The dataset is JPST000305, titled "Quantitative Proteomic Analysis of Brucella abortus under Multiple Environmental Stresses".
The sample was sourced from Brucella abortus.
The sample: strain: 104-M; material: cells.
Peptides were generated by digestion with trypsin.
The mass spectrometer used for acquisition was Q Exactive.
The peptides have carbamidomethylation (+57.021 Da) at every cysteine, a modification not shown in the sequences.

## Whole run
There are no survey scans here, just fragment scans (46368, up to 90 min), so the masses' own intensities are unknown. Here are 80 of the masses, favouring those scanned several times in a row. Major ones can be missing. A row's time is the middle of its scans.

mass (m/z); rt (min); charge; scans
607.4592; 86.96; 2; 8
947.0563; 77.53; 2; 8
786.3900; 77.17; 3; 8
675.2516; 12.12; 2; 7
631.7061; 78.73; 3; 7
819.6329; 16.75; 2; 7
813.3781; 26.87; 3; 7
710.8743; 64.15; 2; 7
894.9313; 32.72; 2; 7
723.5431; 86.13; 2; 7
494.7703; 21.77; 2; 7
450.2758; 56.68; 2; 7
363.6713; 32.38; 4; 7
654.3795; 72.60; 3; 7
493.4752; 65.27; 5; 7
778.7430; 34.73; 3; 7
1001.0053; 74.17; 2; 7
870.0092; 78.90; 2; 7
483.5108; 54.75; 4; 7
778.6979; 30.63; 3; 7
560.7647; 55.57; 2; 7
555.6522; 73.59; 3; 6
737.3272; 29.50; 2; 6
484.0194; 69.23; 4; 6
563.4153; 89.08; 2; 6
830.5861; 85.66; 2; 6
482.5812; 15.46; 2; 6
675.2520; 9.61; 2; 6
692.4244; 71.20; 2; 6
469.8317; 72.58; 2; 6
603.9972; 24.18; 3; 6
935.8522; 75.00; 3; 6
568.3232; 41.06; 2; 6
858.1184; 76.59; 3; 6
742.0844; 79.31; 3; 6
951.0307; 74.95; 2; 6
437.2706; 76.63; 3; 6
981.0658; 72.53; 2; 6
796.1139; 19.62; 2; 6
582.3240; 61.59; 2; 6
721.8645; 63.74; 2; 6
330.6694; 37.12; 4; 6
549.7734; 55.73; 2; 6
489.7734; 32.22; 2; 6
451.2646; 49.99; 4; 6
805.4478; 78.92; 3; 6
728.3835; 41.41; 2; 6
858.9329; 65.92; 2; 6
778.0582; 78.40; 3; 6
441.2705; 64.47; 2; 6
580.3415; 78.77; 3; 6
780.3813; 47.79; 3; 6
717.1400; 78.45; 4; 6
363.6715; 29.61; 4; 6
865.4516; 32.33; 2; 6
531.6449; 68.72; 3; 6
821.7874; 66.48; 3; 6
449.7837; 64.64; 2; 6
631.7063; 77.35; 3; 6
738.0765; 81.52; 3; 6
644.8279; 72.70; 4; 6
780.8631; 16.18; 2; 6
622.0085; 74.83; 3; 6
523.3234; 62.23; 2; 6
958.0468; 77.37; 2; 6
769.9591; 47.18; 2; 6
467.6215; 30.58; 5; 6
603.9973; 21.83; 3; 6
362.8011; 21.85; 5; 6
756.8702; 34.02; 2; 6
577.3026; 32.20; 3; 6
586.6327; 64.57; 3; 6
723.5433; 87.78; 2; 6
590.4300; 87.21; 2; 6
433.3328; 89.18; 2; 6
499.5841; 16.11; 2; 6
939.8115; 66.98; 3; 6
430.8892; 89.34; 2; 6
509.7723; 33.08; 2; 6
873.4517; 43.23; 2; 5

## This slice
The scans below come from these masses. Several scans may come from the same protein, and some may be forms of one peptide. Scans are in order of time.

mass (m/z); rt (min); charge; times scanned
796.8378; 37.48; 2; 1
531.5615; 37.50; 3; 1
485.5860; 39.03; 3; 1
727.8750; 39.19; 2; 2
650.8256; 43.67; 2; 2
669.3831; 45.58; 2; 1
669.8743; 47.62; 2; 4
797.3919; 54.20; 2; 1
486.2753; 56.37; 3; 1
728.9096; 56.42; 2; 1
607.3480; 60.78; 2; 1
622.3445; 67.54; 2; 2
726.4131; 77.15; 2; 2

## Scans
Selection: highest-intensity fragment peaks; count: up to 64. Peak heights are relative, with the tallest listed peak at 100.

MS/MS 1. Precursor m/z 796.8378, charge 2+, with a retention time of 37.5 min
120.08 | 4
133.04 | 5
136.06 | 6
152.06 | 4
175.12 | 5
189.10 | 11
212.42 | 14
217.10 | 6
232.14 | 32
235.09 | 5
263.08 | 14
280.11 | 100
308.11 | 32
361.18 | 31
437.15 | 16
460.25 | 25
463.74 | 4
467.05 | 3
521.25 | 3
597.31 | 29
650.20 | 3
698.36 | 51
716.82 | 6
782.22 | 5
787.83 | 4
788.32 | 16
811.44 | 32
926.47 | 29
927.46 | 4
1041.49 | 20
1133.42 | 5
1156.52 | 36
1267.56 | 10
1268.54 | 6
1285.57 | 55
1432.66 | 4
Top hit: CFEDDDITHVEGR, 99%
Source protein: Ribosome-binding ATPase YchF (ychF, Q57BY0)
Peak annotations: 120.08 -> imm. F, 133.04 -> a1, 175.12 -> y1, 232.14 -> y2, 280.11 -> a2, 308.11 -> b2, 361.18 -> y3, 437.15 -> b3, 460.25 -> y4, 463.74 -> y8(2+), 521.25 -> y9(2+), 597.31 -> y5, 698.36 -> y6, 716.82 -> y12(2+), 782.22 -> b6, 787.83 -> precursor-18(2+), 788.32 -> precursor-17(2+), 811.44 -> y7, 926.47 -> y8, 1041.49 -> y9, 1133.42 -> b9, 1156.52 -> y10, 1267.56 -> y11-18, 1268.54 -> y11-17, 1285.57 -> y11

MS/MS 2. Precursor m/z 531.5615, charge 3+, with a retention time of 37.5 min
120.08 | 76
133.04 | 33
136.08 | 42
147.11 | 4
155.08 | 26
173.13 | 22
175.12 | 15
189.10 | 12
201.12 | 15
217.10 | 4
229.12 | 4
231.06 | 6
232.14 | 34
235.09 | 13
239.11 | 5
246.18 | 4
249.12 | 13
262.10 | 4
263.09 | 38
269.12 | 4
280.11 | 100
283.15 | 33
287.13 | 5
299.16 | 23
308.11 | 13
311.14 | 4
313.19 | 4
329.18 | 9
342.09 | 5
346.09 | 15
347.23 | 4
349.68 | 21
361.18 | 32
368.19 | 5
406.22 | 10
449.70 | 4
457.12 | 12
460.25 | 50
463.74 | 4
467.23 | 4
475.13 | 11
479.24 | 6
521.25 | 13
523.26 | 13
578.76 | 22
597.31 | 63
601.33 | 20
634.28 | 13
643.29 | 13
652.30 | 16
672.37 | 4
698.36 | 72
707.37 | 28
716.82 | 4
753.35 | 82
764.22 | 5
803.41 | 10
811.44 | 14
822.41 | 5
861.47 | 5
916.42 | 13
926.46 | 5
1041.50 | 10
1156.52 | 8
Same neutral mass as scan 1, at another charge and at about the same time. Shared peaks include that scan's y6, y7, y8, y8(2+), y9, y9(2+), y10 and y12(2+).
Top hit: CFEDDDITHVEGR, 99%
Source protein: Ribosome-binding ATPase YchF (ychF, Q57BY0)
Peak annotations: 120.08 -> imm. F, 133.04 -> a1, 175.12 -> y1, 201.12 -> int DI-28, 229.12 -> int DI, 231.06 -> int DD, 232.14 -> y2, 239.11 -> int TH, 280.11 -> a2, 299.16 -> y5(2+), 308.11 -> b2, 346.09 -> int DDD, 349.68 -> y6(2+), 361.18 -> y3, 406.22 -> y7(2+), 460.25 -> y4, 463.74 -> y8(2+), 467.23 -> int DITH, 521.25 -> y9(2+), 578.76 -> y10(2+), 597.31 -> y5, 634.28 -> y11-18(2+), 643.29 -> y11(2+), 698.36 -> y6, 716.82 -> y12(2+), 764.22 -> b6-18, 811.44 -> y7, 926.46 -> y8, 1041.50 -> y9, 1156.52 -> y10

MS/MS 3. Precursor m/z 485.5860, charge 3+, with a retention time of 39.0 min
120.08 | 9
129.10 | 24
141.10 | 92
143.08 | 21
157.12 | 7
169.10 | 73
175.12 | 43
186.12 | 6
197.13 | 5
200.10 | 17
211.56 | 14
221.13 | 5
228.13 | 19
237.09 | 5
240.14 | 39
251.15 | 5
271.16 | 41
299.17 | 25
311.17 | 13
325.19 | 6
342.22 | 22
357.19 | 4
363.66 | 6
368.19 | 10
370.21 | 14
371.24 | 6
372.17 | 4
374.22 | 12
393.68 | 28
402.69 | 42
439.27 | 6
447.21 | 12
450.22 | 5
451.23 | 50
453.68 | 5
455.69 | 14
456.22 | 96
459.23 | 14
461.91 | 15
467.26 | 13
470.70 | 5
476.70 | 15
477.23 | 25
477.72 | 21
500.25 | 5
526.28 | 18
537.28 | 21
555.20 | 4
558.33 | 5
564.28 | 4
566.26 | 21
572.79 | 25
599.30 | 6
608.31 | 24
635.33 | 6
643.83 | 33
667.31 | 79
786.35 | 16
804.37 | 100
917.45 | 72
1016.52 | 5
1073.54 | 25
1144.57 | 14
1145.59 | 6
Top hit: APAAAGVIHTDFER, 99%
Source protein: Ribosome-binding ATPase YchF (ychF, Q57BY0)
Peak annotations: 120.08 -> imm. F, 141.10 -> a2, 143.08 -> int AA, 169.10 -> b2, 175.12 -> y1, 200.10 -> int AAG, 240.14 -> b3, 251.15 -> int IH, 299.17 -> int AAGV, 311.17 -> b4, 368.19 -> int PAAAG, 393.68 -> y6-18(2+), 402.69 -> y6(2+), 450.22 -> y7-18(2+), 451.23 -> y3, 459.23 -> y7(2+), 461.91 -> y13(3+), 467.26 -> int PAAAGV, 500.25 -> y8-17(2+), 537.28 -> y9(2+), 564.28 -> y10-17(2+), 566.26 -> y4, 572.79 -> y10(2+), 599.30 -> y11-18(2+), 608.31 -> y11(2+), 643.83 -> y12(2+), 667.31 -> y5, 786.35 -> y6-18, 804.37 -> y6, 917.45 -> y7, 1016.52 -> y8, 1073.54 -> y9, 1144.57 -> y10

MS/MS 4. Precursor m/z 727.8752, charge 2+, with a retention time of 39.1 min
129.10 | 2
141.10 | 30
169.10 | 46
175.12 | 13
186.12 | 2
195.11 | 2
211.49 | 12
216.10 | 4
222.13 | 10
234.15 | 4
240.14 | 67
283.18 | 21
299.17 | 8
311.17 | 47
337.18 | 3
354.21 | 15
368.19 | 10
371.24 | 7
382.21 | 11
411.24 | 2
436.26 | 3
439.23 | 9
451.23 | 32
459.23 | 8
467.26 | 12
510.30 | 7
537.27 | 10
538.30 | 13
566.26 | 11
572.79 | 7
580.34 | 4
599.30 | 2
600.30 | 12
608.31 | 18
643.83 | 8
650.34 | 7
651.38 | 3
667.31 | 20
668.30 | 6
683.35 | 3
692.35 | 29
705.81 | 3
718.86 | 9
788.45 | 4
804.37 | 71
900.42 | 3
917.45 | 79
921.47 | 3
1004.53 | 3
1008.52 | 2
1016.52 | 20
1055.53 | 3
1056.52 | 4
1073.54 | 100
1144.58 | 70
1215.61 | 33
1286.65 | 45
The same neutral mass as scan 3, at another charge and at about the same time. Shared peaks include scan 3's y7(2+), y8, y9, y9(2+), y10, y10(2+), y11(2+) and y12(2+).
Top hit: APAAAGVIHTDFER, 99%
Source protein: Ribosome-binding ATPase YchF (ychF, Q57BY0)
Peak annotations: 141.10 -> a2, 169.10 -> b2, 175.12 -> y1, 222.13 -> b3-18, 240.14 -> b3, 283.18 -> a4, 299.17 -> int AAGV, 311.17 -> b4, 354.21 -> a5, 368.19 -> int PAAAG, 382.21 -> b5, 411.24 -> a6, 439.23 -> b6, 451.23 -> y3, 459.23 -> y7(2+), 467.26 -> int PAAAGV, 510.30 -> a7, 537.27 -> y9(2+), 538.30 -> b7, 566.26 -> y4, 572.79 -> y10(2+), 599.30 -> y11-18(2+), 608.31 -> y11(2+), 643.83 -> y12(2+), 651.38 -> b8, 667.31 -> y5, 683.35 -> y13-18(2+), 692.35 -> y13(2+), 718.86 -> precursor-18(2+), 788.45 -> b9, 804.37 -> y6, 900.42 -> y7-17, 917.45 -> y7, 1016.52 -> y8, 1055.53 -> y9-18, 1056.52 -> y9-17, 1073.54 -> y9, 1144.58 -> y10, 1215.61 -> y11, 1286.65 -> y12

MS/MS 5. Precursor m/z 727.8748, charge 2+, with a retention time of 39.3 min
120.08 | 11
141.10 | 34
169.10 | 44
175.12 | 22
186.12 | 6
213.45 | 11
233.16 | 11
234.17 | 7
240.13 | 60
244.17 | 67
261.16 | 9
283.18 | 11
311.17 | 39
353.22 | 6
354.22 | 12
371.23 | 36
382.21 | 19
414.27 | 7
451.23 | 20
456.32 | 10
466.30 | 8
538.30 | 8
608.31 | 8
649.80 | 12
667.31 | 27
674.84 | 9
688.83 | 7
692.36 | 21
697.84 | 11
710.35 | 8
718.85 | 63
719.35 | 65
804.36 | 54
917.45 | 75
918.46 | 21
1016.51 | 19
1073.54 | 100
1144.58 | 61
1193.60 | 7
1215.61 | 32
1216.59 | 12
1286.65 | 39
Same precursor as scan 4 and at about the same time. Recurring here: that scan's y7, y8, y9, y10, y11, y11(2+), y12 and y13(2+).
Top hit: APAAAGVIHTDFER, 99%
Source protein: Ribosome-binding ATPase YchF (ychF, Q57BY0)
Peak annotations: 120.08 -> imm. F, 141.10 -> a2, 169.10 -> b2, 175.12 -> y1, 240.13 -> b3, 283.18 -> a4, 311.17 -> b4, 354.22 -> a5, 382.21 -> b5, 451.23 -> y3, 538.30 -> b7, 608.31 -> y11(2+), 667.31 -> y5, 692.36 -> y13(2+), 804.36 -> y6, 917.45 -> y7, 1016.51 -> y8, 1073.54 -> y9, 1144.58 -> y10, 1215.61 -> y11, 1286.65 -> y12

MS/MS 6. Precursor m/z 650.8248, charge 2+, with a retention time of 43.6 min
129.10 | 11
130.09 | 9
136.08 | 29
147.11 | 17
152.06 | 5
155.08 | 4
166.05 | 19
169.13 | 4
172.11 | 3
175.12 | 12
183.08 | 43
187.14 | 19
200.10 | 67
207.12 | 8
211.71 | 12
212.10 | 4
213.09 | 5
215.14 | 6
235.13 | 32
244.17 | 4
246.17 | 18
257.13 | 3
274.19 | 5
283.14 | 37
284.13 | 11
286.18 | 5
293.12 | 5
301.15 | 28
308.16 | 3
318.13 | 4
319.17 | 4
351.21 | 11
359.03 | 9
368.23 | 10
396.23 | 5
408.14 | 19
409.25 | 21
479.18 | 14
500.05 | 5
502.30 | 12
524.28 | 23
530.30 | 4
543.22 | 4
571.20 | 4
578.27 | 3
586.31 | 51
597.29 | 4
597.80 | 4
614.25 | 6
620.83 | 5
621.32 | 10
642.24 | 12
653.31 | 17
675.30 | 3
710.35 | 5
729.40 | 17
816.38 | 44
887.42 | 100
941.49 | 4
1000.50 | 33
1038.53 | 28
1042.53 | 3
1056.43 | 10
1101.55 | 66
Top hit: AQTIAYEDYVK, 99%
Source protein: Ribosome-binding ATPase YchF (ychF, Q57BY0)
Peak annotations: 129.10 -> y1-18, 130.09 -> y1-17, 136.08 -> imm. Y, 147.11 -> y1, 172.11 -> a2, 183.08 -> b2-17, 187.14 -> int TI-28, 200.10 -> b2, 215.14 -> int TI, 283.14 -> b3-18, 284.13 -> b3-17, 286.18 -> int TIA, 293.12 -> int YE, 301.15 -> b3, 396.23 -> b4-18, 408.14 -> int YED, 409.25 -> y3, 479.18 -> int AYED, 524.28 -> y4, 571.20 -> int YEDY, 653.31 -> y5, 816.38 -> y6, 887.42 -> y7, 1000.50 -> y8, 1101.55 -> y9

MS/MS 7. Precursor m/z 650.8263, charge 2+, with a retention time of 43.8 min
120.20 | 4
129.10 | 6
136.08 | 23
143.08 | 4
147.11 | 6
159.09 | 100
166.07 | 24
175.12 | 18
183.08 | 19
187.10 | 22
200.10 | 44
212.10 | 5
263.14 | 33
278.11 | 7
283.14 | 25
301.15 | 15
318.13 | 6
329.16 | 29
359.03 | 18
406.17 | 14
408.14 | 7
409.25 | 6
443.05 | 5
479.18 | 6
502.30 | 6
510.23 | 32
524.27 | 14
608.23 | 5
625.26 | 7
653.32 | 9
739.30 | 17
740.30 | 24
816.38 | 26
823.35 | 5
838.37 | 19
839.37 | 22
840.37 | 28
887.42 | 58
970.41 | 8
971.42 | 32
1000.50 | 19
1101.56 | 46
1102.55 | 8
Same precursor as scan 6 and at about the same time. Shared peaks include that scan's y1, y3, y4, y5, y6, y7, y8 and y9.
Top hit: AQTIAYEDYVK, 99%
Source protein: Ribosome-binding ATPase YchF (ychF, Q57BY0)
Peak annotations: 129.10 -> y1-18, 136.08 -> imm. Y, 147.11 -> y1, 183.08 -> b2-17, 200.10 -> b2, 283.14 -> b3-18, 301.15 -> b3, 408.14 -> int YED, 409.25 -> y3, 479.18 -> int AYED, 524.27 -> y4, 653.32 -> y5, 816.38 -> y6, 887.42 -> y7, 1000.50 -> y8, 1101.56 -> y9

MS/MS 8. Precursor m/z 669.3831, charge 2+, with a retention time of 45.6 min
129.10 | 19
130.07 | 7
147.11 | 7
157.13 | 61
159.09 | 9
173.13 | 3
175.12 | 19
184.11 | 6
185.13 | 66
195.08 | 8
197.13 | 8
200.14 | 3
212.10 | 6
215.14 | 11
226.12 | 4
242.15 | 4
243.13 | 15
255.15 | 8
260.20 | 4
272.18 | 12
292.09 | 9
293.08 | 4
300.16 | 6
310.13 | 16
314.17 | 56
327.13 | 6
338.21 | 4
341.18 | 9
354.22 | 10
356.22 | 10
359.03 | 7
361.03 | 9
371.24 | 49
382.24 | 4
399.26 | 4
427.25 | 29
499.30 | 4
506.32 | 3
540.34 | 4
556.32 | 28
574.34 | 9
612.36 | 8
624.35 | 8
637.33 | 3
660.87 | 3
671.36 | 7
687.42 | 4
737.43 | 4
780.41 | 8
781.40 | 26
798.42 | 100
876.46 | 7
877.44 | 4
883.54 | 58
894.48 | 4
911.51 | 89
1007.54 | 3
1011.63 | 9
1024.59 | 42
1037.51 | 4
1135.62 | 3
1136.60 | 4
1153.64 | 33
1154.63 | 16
Top hit: ALELLQNGQPVR, 99%
Source protein: Ribosome-binding ATPase YchF (ychF, Q57BY0)
Peak annotations: 157.13 -> a2, 175.12 -> y1, 185.13 -> b2, 197.13 -> int PV, 215.14 -> int LE-28, 226.12 -> int QP, 242.15 -> int LQ, 243.13 -> int LE, 314.17 -> b3, 338.21 -> int LEL-18, 354.22 -> y3-17, 356.22 -> int LEL, 371.24 -> y3, 499.30 -> y4, 540.34 -> b5, 556.32 -> y5, 660.87 -> precursor-17(2+), 781.40 -> y7-17, 798.42 -> y7, 894.48 -> y8-17, 911.51 -> y8, 1024.59 -> y9, 1135.62 -> y10-18, 1153.64 -> y10

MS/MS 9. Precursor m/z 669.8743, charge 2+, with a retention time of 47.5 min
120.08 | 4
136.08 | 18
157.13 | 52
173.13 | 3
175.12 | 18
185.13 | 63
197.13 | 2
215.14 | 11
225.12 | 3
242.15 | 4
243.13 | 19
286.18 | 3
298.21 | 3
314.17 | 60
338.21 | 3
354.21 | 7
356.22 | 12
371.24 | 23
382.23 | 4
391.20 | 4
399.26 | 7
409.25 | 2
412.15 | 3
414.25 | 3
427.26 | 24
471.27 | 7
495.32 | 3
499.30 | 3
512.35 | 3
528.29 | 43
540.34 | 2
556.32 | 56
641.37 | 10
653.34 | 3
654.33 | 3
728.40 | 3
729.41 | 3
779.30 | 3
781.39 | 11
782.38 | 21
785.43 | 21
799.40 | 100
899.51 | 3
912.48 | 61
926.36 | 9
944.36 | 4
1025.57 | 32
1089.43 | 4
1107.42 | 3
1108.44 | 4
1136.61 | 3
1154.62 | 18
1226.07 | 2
Compared with scan 8, the neutral mass is about 0.98 Da heavier. The peaks in common include scan 8's b2, b3, b5, y1, y3, y4 and y5. Shifted by that mass: that scan's y7 to 799.40, y8 to 912.48, y9 to 1025.57, y10 to 1154.62.
Top hit: ALELLQN[+0.9840]GQPVR, 99%
Source protein: Ribosome-binding ATPase YchF (ychF, Q57BY0)
Peak annotations: 157.13 -> a2, 175.12 -> y1, 185.13 -> b2, 197.13 -> int PV, 215.14 -> int LE-28, 225.12 -> int LE-18, 242.15 -> int LQ, 243.13 -> int LE, 286.18 -> a3, 314.17 -> b3, 338.21 -> int LEL-18, 354.21 -> y3-17, 356.22 -> int LEL, 371.24 -> y3, 399.26 -> a4, 409.25 -> b4-18, 427.26 -> b4, 499.30 -> y4, 512.35 -> a5, 540.34 -> b5, 556.32 -> y5, 654.33 -> y6-17, 782.38 -> y7-17, 799.40 -> y7, 912.48 -> y8, 1025.57 -> y9, 1136.61 -> y10-18, 1154.62 -> y10

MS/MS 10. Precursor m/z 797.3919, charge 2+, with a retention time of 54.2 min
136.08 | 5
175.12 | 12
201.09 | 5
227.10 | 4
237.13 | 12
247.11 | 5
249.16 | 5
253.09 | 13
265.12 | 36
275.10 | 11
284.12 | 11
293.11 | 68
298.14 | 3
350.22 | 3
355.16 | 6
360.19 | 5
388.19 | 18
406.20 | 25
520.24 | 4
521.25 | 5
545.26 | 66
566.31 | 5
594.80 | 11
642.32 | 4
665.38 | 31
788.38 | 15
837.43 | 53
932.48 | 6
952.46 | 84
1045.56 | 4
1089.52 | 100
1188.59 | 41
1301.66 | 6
Top hit: EYIVHDGDVMLFR, 99%
Source protein: Ribosome-binding ATPase YchF (ychF, Q57BY0)
Peak annotations: 136.08 -> imm. Y, 175.12 -> y1, 237.13 -> int VH, 253.09 -> int HD, 265.12 -> a2, 275.10 -> b2-18, 293.11 -> b2, 350.22 -> int IVH, 388.19 -> b3-18, 406.20 -> b3, 545.26 -> y9(2+), 594.80 -> y10(2+), 642.32 -> b5, 665.38 -> y5, 788.38 -> precursor-18(2+), 837.43 -> y7, 952.46 -> y8, 1089.52 -> y9, 1188.59 -> y10, 1301.66 -> y11

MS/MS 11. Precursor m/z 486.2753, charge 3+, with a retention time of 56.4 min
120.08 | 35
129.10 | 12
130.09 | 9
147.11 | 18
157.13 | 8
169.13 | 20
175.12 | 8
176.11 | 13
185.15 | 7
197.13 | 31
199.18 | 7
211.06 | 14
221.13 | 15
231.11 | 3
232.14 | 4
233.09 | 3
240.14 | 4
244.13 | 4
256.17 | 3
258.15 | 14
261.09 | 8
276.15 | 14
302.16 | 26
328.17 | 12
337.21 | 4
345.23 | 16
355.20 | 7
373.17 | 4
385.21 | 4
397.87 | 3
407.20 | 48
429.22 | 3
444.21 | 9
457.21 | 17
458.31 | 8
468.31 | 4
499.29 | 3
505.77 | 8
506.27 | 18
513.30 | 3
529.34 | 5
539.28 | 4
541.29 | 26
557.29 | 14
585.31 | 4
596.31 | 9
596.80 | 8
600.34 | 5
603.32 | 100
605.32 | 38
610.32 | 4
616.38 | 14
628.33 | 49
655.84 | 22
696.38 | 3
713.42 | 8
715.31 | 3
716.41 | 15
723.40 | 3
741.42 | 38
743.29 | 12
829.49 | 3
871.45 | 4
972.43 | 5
Top hit: DKEALAILPVMEK, 99%
Source protein: Ribosome-binding ATPase YchF (ychF, Q57BY0)
Peak annotations: 129.10 -> y1-18, 130.09 -> y1-17, 147.11 -> y1, 169.13 -> int PV-28, 197.13 -> int PV, 233.09 -> int ME-28, 244.13 -> b2, 258.15 -> y2-18, 261.09 -> int ME, 276.15 -> y2, 302.16 -> y5(2+), 328.17 -> int PVM, 373.17 -> b3, 385.21 -> int EALA, 407.20 -> y3, 444.21 -> b4, 457.21 -> int PVME, 506.27 -> y4, 539.28 -> b5-18, 557.29 -> b5, 585.31 -> y5-18, 600.34 -> a6, 603.32 -> y5, 610.32 -> b6-18, 628.33 -> b6, 713.42 -> a7, 723.40 -> b7-18, 741.42 -> b7, 829.49 -> y7

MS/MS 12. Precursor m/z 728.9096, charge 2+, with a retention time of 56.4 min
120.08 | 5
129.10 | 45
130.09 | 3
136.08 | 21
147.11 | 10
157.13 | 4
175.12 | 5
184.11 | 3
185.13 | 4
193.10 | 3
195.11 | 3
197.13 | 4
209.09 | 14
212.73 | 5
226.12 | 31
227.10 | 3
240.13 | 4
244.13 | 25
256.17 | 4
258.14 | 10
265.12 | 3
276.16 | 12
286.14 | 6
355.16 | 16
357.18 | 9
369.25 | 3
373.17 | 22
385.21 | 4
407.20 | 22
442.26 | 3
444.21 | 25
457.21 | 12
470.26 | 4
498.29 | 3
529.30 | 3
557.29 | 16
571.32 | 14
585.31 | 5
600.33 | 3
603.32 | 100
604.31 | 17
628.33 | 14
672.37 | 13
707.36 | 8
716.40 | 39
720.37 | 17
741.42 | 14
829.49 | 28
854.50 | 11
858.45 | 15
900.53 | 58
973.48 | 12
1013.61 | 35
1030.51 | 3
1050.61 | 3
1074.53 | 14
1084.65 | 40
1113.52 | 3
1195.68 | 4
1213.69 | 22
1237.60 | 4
Same neutral mass as scan 11, at another charge and at about the same time. Shared peaks include that scan's b5, b6, b7, y1, y2, y3, y5 and y7.
Top hit: DKEALAILPVMEK, 99%
Source protein: Ribosome-binding ATPase YchF (ychF, Q57BY0)
Peak annotations: 129.10 -> y1-18, 130.09 -> y1-17, 147.11 -> y1, 157.13 -> int AL-28, 185.13 -> int AL, 197.13 -> int PV, 226.12 -> b2-18, 227.10 -> b2-17, 244.13 -> b2, 256.17 -> int ALA, 258.14 -> y2-18, 276.16 -> y2, 355.16 -> b3-18, 369.25 -> int ALAI, 373.17 -> b3, 385.21 -> int EALA, 407.20 -> y3, 444.21 -> b4, 457.21 -> int PVME, 529.30 -> a5, 557.29 -> b5, 603.32 -> y5, 628.33 -> b6, 716.40 -> y6, 741.42 -> b7, 829.49 -> y7, 854.50 -> b8, 900.53 -> y8, 1013.61 -> y9, 1084.65 -> y10, 1195.68 -> y11-18, 1213.69 -> y11

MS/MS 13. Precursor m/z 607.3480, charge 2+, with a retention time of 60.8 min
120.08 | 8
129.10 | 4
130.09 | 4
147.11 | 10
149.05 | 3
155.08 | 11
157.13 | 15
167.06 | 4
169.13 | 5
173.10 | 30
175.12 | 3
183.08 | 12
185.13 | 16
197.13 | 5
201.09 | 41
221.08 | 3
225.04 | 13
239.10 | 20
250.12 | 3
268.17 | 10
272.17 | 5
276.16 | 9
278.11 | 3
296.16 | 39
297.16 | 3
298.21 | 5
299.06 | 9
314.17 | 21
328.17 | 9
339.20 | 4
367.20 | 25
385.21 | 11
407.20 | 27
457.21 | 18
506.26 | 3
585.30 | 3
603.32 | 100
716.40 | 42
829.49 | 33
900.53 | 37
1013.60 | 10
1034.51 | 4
Relative to scan 11, this peptide measures about 243.12 Da lighter. Recurring here: that scan's y1, y2, y3, y4, y5 and y7. Moved by the same mass: that scan's b4 to 201.09 (b2 here), b5 to 314.17 (b3 here), b6 to 385.21 (b4 here).
Top hit: EALAILPVMEK, 99%
Source protein: Ribosome-binding ATPase YchF (ychF, Q57BY0)
Peak annotations: 129.10 -> y1-18, 130.09 -> y1-17, 147.11 -> y1, 157.13 -> int AL-28, 169.13 -> int PV-28, 183.08 -> b2-18, 185.13 -> int AL, 197.13 -> int PV, 201.09 -> b2, 276.16 -> y2, 296.16 -> b3-18, 298.21 -> int LAI, 314.17 -> b3, 328.17 -> int PVM, 367.20 -> b4-18, 385.21 -> b4, 407.20 -> y3, 457.21 -> int PVME, 506.26 -> y4, 585.30 -> y5-18, 603.32 -> y5, 716.40 -> y6, 829.49 -> y7, 900.53 -> y8, 1013.60 -> y9

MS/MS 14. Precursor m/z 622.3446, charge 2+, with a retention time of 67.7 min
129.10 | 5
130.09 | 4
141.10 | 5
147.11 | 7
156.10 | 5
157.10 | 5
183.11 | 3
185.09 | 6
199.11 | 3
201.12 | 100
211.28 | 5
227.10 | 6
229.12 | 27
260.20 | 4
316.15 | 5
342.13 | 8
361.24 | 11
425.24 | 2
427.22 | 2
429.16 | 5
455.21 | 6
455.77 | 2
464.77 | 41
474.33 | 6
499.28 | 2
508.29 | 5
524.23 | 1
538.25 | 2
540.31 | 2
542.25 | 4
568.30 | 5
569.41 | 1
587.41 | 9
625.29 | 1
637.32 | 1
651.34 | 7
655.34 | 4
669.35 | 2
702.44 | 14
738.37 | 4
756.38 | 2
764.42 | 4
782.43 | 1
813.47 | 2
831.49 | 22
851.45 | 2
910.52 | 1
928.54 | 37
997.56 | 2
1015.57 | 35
Top hit: DISPEDLLTLK, 99%
Source protein: Ribosome-binding ATPase YchF (ychF, Q57BY0)
Peak annotations: 129.10 -> y1-18, 130.09 -> y1-17, 147.11 -> y1, 157.10 -> int SP-28, 185.09 -> int SP, 199.11 -> int PE-28, 201.12 -> a2, 227.10 -> int PE, 229.12 -> b2, 260.20 -> y2, 316.15 -> b3, 342.13 -> int PED, 361.24 -> y3, 427.22 -> int ISPE, 429.16 -> int SPED, 455.21 -> int PEDL, 455.77 -> y8-18(2+), 464.77 -> y8(2+), 474.33 -> y4, 499.28 -> y9-18(2+), 508.29 -> y9(2+), 524.23 -> b5-18, 542.25 -> b5, 568.30 -> int PEDLL, 587.41 -> y5, 669.35 -> int PEDLLT, 702.44 -> y6, 813.47 -> y7-18, 831.49 -> y7, 910.52 -> y8-18, 928.54 -> y8, 997.56 -> y9-18, 1015.57 -> y9

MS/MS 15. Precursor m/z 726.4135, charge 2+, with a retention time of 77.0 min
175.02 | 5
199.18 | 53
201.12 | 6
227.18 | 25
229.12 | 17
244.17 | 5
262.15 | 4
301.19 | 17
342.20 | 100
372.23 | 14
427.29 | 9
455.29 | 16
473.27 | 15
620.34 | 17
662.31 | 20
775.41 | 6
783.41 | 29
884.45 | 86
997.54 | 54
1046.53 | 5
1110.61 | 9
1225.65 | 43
Top hit: LLDLITYFTAGPK, 99%
Source protein: Ribosome-binding ATPase YchF (ychF, Q57BY0)
Peak annotations: 199.18 -> a2, 201.12 -> int LD-28, 227.18 -> b2, 229.12 -> int LD, 244.17 -> y2, 301.19 -> y3, 342.20 -> b3, 372.23 -> y4, 427.29 -> a4, 455.29 -> b4, 473.27 -> y5, 620.34 -> y6, 783.41 -> y7, 884.45 -> y8, 997.54 -> y9, 1225.65 -> y11

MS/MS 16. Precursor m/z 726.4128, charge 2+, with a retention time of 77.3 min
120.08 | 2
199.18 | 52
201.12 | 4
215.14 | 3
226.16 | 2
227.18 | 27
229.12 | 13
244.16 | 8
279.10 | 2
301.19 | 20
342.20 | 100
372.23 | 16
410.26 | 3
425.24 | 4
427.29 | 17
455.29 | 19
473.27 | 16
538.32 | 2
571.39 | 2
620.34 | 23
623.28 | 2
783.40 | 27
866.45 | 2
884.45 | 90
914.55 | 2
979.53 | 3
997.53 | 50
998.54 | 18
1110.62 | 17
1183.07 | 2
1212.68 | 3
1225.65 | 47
Same precursor as scan 15 and at about the same time. Recurring here: that scan's y3, y4, y5, y6, y7, y8, y9 and y11.
Top hit: LLDLITYFTAGPK, 99%
Source protein: Ribosome-binding ATPase YchF (ychF, Q57BY0)
Peak annotations: 120.08 -> imm. F, 199.18 -> a2, 201.12 -> int LD-28, 215.14 -> int IT, 226.16 -> y2-18, 227.18 -> b2, 229.12 -> int LD, 244.16 -> y2, 301.19 -> y3, 342.20 -> b3, 372.23 -> y4, 427.29 -> a4, 455.29 -> b4, 473.27 -> y5, 620.34 -> y6, 783.40 -> y7, 866.45 -> y8-18, 884.45 -> y8, 979.53 -> y9-18, 997.53 -> y9, 1110.62 -> y10, 1225.65 -> y11

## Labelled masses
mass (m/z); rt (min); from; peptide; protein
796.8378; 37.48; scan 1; CFEDDDITHVEGR; ychF
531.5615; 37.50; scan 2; CFEDDDITHVEGR; ychF
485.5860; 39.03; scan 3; APAAAGVIHTDFER; ychF
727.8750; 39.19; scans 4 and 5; APAAAGVIHTDFER; ychF
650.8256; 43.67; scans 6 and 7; AQTIAYEDYVK; ychF
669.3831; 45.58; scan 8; ALELLQNGQPVR; ychF
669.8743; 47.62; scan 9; ALELLQN[+0.9840]GQPVR; ychF
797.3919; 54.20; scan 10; EYIVHDGDVMLFR; ychF
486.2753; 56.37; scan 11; DKEALAILPVMEK; ychF
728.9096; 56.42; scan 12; DKEALAILPVMEK; ychF
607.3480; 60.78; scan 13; EALAILPVMEK; ychF
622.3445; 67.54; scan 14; DISPEDLLTLK; ychF
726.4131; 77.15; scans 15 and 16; LLDLITYFTAGPK; ychF

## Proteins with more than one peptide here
- Scans 1, 2, 3, 4, 5, 6, 7, 8, 9, 10, 11, 12, 13, 14, 15 and 16: 9 peptides of Ribosome-binding ATPase YchF (ychF, Q57BY0). These scans cover residues 107-119, 156-180, 185-195, 280-292, 305-318, 323-333 and 352-364 of its 367 residues.